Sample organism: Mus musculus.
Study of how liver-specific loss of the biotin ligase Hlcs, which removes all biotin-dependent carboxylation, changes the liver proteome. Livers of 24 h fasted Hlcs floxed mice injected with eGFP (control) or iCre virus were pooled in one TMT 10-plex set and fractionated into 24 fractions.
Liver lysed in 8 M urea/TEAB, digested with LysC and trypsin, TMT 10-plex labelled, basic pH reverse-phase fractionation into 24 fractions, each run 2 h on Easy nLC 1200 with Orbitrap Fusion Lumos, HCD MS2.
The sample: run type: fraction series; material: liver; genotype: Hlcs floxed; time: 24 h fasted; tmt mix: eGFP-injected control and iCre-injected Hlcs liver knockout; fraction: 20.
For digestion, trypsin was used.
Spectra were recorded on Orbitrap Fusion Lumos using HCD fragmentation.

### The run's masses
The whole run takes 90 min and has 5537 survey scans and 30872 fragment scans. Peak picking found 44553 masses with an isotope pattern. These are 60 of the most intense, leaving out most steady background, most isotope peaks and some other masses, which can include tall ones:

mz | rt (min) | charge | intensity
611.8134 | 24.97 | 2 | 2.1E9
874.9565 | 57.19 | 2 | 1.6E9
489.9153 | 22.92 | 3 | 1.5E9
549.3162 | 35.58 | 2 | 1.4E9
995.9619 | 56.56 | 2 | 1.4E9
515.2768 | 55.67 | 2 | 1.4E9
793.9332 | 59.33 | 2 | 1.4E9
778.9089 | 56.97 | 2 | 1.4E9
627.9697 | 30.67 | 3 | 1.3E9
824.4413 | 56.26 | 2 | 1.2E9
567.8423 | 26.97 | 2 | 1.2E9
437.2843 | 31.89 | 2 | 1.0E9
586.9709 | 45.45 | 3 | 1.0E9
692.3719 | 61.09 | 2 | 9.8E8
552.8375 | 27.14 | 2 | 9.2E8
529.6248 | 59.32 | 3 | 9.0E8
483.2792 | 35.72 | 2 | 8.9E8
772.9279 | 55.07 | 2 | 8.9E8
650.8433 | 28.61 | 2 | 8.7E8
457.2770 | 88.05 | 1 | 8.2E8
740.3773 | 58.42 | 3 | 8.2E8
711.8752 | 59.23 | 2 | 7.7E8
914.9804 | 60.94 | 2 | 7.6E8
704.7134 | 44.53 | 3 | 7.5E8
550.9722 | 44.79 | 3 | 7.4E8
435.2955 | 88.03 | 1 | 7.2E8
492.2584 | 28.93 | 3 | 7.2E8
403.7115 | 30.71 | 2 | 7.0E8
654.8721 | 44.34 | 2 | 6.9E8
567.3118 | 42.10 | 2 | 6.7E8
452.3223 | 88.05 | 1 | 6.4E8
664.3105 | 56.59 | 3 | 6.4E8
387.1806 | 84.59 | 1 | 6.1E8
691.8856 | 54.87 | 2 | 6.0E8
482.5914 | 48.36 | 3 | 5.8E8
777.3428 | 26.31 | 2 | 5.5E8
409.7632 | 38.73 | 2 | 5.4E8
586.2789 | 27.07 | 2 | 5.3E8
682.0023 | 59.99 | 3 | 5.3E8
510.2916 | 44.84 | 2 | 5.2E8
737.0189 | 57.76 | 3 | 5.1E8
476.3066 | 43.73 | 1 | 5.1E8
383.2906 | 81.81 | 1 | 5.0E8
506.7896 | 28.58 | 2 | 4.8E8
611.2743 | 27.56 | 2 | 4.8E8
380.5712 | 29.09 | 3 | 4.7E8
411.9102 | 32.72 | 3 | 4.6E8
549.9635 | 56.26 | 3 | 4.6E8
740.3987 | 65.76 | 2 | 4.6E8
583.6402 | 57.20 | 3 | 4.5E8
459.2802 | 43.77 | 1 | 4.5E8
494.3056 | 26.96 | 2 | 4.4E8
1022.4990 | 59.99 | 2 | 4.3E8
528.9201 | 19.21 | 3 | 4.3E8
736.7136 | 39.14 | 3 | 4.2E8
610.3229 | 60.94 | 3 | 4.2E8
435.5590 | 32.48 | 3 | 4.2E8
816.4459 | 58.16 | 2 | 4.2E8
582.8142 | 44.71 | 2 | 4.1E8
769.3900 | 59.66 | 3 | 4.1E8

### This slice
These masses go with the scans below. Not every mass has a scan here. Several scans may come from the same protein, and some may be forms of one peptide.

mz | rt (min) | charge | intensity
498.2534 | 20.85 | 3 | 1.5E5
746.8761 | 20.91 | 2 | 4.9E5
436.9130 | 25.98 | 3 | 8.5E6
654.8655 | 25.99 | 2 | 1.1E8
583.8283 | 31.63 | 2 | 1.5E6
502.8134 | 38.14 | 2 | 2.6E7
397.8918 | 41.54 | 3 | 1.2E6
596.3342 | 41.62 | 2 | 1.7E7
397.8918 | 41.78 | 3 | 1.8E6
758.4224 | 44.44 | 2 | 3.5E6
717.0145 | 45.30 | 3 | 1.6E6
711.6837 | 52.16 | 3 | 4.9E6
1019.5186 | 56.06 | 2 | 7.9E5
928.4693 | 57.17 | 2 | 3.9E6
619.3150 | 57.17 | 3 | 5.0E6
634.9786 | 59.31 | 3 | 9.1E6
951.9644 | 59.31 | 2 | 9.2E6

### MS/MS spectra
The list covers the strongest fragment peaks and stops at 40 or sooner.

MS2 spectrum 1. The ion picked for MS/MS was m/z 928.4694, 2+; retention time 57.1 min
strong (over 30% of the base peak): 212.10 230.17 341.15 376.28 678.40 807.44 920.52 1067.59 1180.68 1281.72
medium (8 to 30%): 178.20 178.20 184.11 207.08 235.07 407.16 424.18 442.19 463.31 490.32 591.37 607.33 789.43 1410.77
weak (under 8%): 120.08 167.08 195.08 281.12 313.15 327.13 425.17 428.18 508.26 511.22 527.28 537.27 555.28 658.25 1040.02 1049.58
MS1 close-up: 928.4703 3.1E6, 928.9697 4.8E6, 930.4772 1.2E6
Best candidate: M(ox)SPNETLFLESTNK(tmt) (0.98)
Protein: Ras-related GTP-binding protein C (Rragc, Q99K70)
Explained peaks: y1 at 376.28; y2 at 490.32; y3 at 591.37; y4 at 678.40; y5 at 807.44; y6 at 920.52; y7 at 1067.59; y8 at 1180.68; y9 at 1281.72; y10 at 1410.77; b2 at 235.07; y5-H2O at 789.43; y7-H2O at 1049.58; b5-CH4SO at 511.22; b6-H2O at 658.25; a2 at 207.08; int. PN-CO at 184.11; int. PN at 212.10; int. PNE at 341.15; int. SPNE at 428.18; int. PNET at 442.19; int. PNETL at 555.28; F immonium at 120.08; whole tag at 230.17

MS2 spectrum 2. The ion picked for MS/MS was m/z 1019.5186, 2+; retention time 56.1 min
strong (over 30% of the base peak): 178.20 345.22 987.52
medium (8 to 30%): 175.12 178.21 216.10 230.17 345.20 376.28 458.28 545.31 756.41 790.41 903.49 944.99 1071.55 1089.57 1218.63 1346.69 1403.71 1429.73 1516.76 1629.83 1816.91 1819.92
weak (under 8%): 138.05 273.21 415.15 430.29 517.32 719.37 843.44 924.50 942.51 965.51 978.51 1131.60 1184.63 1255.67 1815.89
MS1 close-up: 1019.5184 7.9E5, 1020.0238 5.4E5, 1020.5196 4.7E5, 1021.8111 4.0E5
Best candidate: (tmt)-DLSM(ox)QSVEIAGTTDGIR (0.99)
Protein: Long-chain-fatty-acid--CoA ligase 1 (Acsl1, P41216)
Explained peaks: y1 at 175.12; y3 at 345.22; y7 at 719.37; y8 at 790.41; y9 at 903.49; y11 at 1131.60; y12 at 1218.63; y13 at 1346.69; b1 at 345.20; b2 at 458.28; b3 at 545.31; y14-CH4SO at 1429.73; y15-CH4SO at 1516.76; b5-CH4SO at 756.41; b6-CH4SO at 843.44; b7-CH4SO at 942.51; b8-CH4SO at 1071.55; b9-CH4SO at 1184.63; b10-CH4SO at 1255.67; a2 at 430.29; a3 at 517.32; parent-CH4SO++ at 987.52; whole tag at 230.17

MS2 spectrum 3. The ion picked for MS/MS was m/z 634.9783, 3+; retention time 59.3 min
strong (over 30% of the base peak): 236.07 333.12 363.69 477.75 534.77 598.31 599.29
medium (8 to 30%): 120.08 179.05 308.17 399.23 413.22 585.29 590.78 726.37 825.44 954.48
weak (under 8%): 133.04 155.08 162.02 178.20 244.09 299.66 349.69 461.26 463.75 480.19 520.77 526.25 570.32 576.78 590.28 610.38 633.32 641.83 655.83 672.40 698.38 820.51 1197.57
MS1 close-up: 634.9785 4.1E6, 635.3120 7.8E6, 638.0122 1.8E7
Best candidate: (tmt)-GSSHQVENEILFPGC(cam) (0.99)
Protein: SEC14-like protein 4 (Sec14l4, Q8R0F9)
Explained peaks: y1 at 179.05; y2 at 236.07; y3 at 333.12; y4 at 480.19; b3 at 461.26; b4 at 598.31; b4++ at 299.66; b5 at 726.37; b5++ at 363.69; b6 at 825.44; b6++ at 413.22; b7 at 954.48; b7++ at 477.75; b8++ at 534.77; b9 at 1197.57; b9++ at 599.29; b10++ at 655.83; b8-NH3++ at 526.25; b9-H2O++ at 590.28; b9-NH3++ at 590.78; a4 at 570.32; a5 at 698.38; int. PG at 155.08; int. EN at 244.09; F immonium at 120.08; C(cam) immonium at 133.04

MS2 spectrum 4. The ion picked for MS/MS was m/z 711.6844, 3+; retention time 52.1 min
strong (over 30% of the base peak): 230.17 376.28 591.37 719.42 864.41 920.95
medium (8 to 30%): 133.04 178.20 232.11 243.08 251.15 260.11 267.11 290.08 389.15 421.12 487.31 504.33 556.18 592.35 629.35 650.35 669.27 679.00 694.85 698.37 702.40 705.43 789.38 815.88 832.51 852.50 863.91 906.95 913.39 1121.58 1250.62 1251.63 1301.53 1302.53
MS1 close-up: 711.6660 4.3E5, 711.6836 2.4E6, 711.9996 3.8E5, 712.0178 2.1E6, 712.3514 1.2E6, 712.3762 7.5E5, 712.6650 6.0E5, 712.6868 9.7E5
Best candidate: VC(cam)EMLLHEC(cam)ELQSQK(tmt) (0.99)
Protein: SEC14-like protein 4 (Sec14l4, Q8R0F9)
Explained peaks: y1 at 376.28; y2 at 504.33; y3 at 591.37; y4 at 719.42; y5 at 832.51; y7 at 1121.58; y8 at 1250.62; b2 at 260.11; b3 at 389.15; b10 at 1301.53; y2-NH3 at 487.31; y4-NH3 at 702.40; a2 at 232.11; int. C(cam)EM at 421.12; int. HEC(cam)E at 556.18; C(cam) immonium at 133.04; whole tag at 230.17; y8 M+1 at 1251.63; b10 M+1 at 1302.53

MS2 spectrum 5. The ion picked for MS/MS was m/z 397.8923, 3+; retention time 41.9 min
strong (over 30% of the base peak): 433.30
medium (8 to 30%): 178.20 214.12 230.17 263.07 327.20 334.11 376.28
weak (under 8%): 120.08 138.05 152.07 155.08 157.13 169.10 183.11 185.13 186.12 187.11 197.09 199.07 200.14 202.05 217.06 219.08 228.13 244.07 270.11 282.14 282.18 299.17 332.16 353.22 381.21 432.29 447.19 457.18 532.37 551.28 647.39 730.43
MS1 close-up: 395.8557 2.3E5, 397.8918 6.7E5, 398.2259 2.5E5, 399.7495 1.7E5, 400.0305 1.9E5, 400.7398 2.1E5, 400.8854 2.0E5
Best candidate: VNLAM(ox)DVGK(tmt) (0.99)
Protein: Pyruvate kinase PKM (Pkm, P52480)
Explained peaks: y1 at 376.28; y2 at 433.30; y3 at 532.37; y4 at 647.39; b2 at 214.12; b3 at 327.20; y5-CH4SO at 730.43; b2-NH3 at 197.09; b4-NH3 at 381.21; a2 at 186.12; int. LA at 185.13; int. NL-CO at 200.14; int. AM(ox) at 219.08; int. NL at 228.13; int. M(ox)D at 263.07; int. NLA at 299.17; int. LAM(ox) at 332.16; int. AM(ox)D at 334.11; int. LAM(ox)D at 447.19; whole tag at 230.17

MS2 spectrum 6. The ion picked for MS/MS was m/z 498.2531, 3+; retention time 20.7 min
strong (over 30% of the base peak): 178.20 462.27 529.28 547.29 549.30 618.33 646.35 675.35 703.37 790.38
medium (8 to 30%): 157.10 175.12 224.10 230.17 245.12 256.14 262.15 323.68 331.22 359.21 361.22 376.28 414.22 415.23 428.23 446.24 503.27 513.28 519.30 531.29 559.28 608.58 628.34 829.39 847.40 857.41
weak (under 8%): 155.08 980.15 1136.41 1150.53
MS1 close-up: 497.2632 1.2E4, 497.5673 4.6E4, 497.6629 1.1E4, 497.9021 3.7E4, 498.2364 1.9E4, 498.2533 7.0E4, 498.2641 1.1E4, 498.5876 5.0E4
Best candidate: (tmt)-ESTAGDGPSTVSR (0.99)
Protein: Ubiquitin-associated protein 2 (Ubap2, Q91VX2)
Explained peaks: y1 at 175.12; y2 at 262.15; y3 at 361.22; y4 at 462.27; y5 at 549.30; y6 at 646.35; y6++ at 323.68; y7 at 703.37; b1 at 359.21; b2 at 446.24; b3 at 547.29; b4 at 618.33; b5 at 675.35; b6 at 790.38; b7 at 847.40; y2-NH3 at 245.12; y5-H2O at 531.29; y6-H2O at 628.34; y9-H2O at 857.41; b2-H2O at 428.23; b3-H2O at 529.28; b7-H2O at 829.39; a1 at 331.22; a3 at 519.30; int. GP at 155.08; whole tag at 230.17

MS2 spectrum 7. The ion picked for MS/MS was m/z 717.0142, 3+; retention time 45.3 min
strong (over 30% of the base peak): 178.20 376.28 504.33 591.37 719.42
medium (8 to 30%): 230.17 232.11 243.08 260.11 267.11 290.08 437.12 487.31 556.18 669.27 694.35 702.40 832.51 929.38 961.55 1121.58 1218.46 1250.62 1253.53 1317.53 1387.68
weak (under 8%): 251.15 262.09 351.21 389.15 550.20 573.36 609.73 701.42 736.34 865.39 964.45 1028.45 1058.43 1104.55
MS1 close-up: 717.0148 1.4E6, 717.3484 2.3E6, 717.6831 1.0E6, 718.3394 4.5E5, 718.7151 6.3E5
Compared with scan 4, this peptide measures about 15.99 Da heavier. Recurring here: scan 4's b3, y1, y2, y3, y4, y5, y7 and y8. Moved by the same mass: that scan's b10 to 1317.53.
Best candidate: VC(cam)EM(ox)LLHEC(cam)ELQSQK(tmt) (0.99)
Protein: SEC14-like protein 4 (Sec14l4, Q8R0F9)
Explained peaks: y1 at 376.28; y2 at 504.33; y3 at 591.37; y4 at 719.42; y5 at 832.51; y6 at 961.55; y7 at 1121.58; y8 at 1250.62; y9 at 1387.68; y9++ at 694.35; b2 at 260.11; b3 at 389.15; b8 at 1028.45; b10 at 1317.53; y2-NH3 at 487.31; y3-H2O at 573.36; y4-H2O at 701.42; y4-NH3 at 702.40; y4-H2O++ at 351.21; y7-NH3 at 1104.55; b8-CH4SO at 964.45; b10-CH4SO at 1253.53; a2 at 232.11; int. LH at 251.15; int. C(cam)E-CO at 262.09; int. HE at 267.11; int. C(cam)E at 290.08; int. C(cam)EM(ox) at 437.12; int. C(cam)EM(ox)L at 550.20; int. HEC(cam)E at 556.18; whole tag at 230.17

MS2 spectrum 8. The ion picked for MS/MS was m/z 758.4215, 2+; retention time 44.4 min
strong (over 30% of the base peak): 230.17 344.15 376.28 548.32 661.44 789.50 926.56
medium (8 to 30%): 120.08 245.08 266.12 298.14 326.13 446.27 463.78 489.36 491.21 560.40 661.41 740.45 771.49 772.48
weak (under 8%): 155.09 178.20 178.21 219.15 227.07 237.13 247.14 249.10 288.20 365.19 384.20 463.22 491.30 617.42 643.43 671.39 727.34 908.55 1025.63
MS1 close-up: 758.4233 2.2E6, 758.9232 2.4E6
Best candidate: EDVFVHQTAIK(tmt) (0.99)
Protein: Y-box-binding protein 1 (Ybx1, P62960) (or a close relative)
Explained peaks: y1 at 376.28; y2 at 489.36; y3 at 560.40; y4 at 661.44; y5 at 789.50; y6 at 926.56; y6++ at 463.78; y7 at 1025.63; b2 at 245.08; b3 at 344.15; b4 at 491.21; b6 at 727.34; y4-H2O at 643.43; y5-H2O at 771.49; y5-NH3 at 772.48; y6-H2O at 908.55; b2-H2O at 227.07; b3-H2O at 326.13; a4 at 463.22; int. VF-CO at 219.15; int. VH at 237.13; int. VF at 247.14; int. HQ at 266.12; int. VHQ at 365.19; int. FVH at 384.20; F immonium at 120.08; whole tag at 230.17

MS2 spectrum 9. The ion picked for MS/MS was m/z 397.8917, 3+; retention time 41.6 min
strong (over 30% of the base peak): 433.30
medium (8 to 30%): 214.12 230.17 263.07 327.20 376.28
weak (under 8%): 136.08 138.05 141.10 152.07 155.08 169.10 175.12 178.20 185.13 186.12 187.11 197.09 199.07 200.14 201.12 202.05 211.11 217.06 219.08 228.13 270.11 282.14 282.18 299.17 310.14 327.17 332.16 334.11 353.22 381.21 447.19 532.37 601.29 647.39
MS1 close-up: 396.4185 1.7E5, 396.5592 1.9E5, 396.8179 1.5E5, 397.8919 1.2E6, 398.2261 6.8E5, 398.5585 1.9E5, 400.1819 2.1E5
The same precursor as scan 5 and at about the same time. The peaks in common include that scan's b2, b3, y1, y2, y3 and y4.
Best candidate: VNLAM(ox)DVGK(tmt) (0.99)
Protein: Pyruvate kinase PKM (Pkm, P52480)
Explained peaks: y1 at 376.28; y2 at 433.30; y3 at 532.37; y4 at 647.39; b2 at 214.12; b3 at 327.20; b2-NH3 at 197.09; b4-NH3 at 381.21; a2 at 186.12; int. LA at 185.13; int. NL-CO at 200.14; int. AM(ox) at 219.08; int. NL at 228.13; int. M(ox)D at 263.07; int. NLA at 299.17; int. LAM(ox) at 332.16; int. AM(ox)D at 334.11; int. LAM(ox)D at 447.19; whole tag at 230.17

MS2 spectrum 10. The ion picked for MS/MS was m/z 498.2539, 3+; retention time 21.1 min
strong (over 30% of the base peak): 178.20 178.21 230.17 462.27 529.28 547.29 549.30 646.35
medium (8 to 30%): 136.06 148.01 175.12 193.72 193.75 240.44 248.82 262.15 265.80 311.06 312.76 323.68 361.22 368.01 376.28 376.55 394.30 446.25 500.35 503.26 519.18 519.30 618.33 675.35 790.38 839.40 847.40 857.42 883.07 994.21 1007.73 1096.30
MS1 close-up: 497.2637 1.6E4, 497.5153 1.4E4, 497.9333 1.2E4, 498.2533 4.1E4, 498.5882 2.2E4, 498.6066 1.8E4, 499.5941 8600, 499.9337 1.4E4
The same precursor as scan 6 and at about the same time. The peaks in common include that scan's b7, y1, y2, y3, y4, y5, y6 and y6++.
Best candidate: (tmt)-ESTAGDGPSTVSR (0.99)
Protein: Ubiquitin-associated protein 2 (Ubap2, Q91VX2)
Explained peaks: y1 at 175.12; y2 at 262.15; y3 at 361.22; y4 at 462.27; y5 at 549.30; y6 at 646.35; y6++ at 323.68; b2 at 446.25; b3 at 547.29; b4 at 618.33; b5 at 675.35; b6 at 790.38; b7 at 847.40; y9-H2O at 857.42; b3-H2O at 529.28; a3 at 519.30; whole tag at 230.17

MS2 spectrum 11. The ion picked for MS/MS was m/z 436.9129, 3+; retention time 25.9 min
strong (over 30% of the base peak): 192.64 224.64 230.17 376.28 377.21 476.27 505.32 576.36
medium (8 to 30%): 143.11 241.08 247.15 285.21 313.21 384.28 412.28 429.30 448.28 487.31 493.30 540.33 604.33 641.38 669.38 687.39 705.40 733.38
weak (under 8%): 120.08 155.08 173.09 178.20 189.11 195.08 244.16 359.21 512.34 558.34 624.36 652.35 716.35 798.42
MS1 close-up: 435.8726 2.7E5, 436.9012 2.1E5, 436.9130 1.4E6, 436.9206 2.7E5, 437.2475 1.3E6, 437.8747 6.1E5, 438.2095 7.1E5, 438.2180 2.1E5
Best candidate: (tmt)-M(ox)VQEAEK(tmt) (0.99)
Protein: Heat shock cognate 71 kDa protein (Hspa8, P63017)
Explained peaks: y1 at 376.28; y2 at 505.32; y3 at 576.36; y4 at 705.40; b1 at 377.21; b2 at 476.27; b3 at 604.33; b4 at 733.38; y2-H2O at 487.31; y2-H2O++ at 244.16; y3-H2O at 558.34; y4-H2O at 687.39; b2-CH4SO at 412.28; b3-CH4SO at 540.33; b4-CH4SO at 669.38; b4-NH3 at 716.35; a2 at 448.28; whole tag at 230.17

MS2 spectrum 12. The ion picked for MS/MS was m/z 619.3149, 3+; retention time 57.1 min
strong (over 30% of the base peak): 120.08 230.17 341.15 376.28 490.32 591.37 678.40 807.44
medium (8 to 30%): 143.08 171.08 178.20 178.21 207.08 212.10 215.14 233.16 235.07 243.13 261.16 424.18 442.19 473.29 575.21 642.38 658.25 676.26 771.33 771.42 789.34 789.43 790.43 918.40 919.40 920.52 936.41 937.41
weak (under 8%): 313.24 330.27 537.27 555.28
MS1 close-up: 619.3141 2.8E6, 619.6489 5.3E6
The same neutral mass as scan 1, at another charge and at about the same time. Shared peaks include that scan's b2, y1, y2, y3, y4, y5 and y6.
Best candidate: M(ox)SPNETLFLESTNK(tmt) (0.99)
Protein: Ras-related GTP-binding protein C (Rragc, Q99K70)
Explained peaks: y1 at 376.28; y2 at 490.32; y3 at 591.37; y4 at 678.40; y5 at 807.44; y6 at 920.52; b2 at 235.07; b5 at 575.21; b6 at 676.26; b7 at 789.34; b8 at 936.41; y2-NH3 at 473.29; y5-H2O at 789.43; b2-CH4SO at 171.08; b6-H2O at 658.25; b7-H2O at 771.33; b8-H2O at 918.40; a2 at 207.08; int. PN at 212.10; int. TL at 215.14; int. LF-CO at 233.16; int. LE at 243.13; int. LF at 261.16; int. PNE at 341.15; int. PNET at 442.19; int. PNETL at 555.28; F immonium at 120.08; whole tag at 230.17; y5-H2O M+1 at 790.43

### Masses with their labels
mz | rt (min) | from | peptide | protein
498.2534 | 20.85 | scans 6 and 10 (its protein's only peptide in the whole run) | (tmt)-ESTAGDGPSTVSR | Ubap2 (rests on one peptide)
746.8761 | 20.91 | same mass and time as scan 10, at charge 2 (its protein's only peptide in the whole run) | (tmt)-ESTAGDGPSTVSR | Ubap2 (rests on one peptide)
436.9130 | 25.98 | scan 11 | (tmt)-M(ox)VQEAEK(tmt) | Hspa8
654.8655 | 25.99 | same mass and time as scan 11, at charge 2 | (tmt)-M(ox)VQEAEK(tmt) | Hspa8
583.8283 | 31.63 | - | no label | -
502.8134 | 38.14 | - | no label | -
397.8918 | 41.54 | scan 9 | VNLAM(ox)DVGK(tmt) | Pkm
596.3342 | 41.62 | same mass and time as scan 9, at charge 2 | VNLAM(ox)DVGK(tmt) | Pkm
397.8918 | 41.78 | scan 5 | VNLAM(ox)DVGK(tmt) | Pkm
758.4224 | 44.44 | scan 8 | EDVFVHQTAIK(tmt) | Ybx1 (or a close relative)
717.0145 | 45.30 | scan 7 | VC(cam)EM(ox)LLHEC(cam)ELQSQK(tmt) | Sec14l4
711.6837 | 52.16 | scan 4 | VC(cam)EMLLHEC(cam)ELQSQK(tmt) | Sec14l4
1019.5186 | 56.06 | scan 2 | (tmt)-DLSM(ox)QSVEIAGTTDGIR | Acsl1
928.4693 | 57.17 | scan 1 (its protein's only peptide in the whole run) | M(ox)SPNETLFLESTNK(tmt) | Rragc (rests on one peptide)
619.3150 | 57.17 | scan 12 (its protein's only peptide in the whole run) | M(ox)SPNETLFLESTNK(tmt) | Rragc (rests on one peptide)
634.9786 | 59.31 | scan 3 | (tmt)-GSSHQVENEILFPGC(cam) | Sec14l4
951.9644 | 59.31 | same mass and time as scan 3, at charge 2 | (tmt)-GSSHQVENEILFPGC(cam) | Sec14l4

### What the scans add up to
- Scans 3, 4 and 7: 2 peptides of SEC14-like protein 4 (Sec14l4, Q8R0F9). These scans cover residues 127-141 and 287-301 of its 403 residues.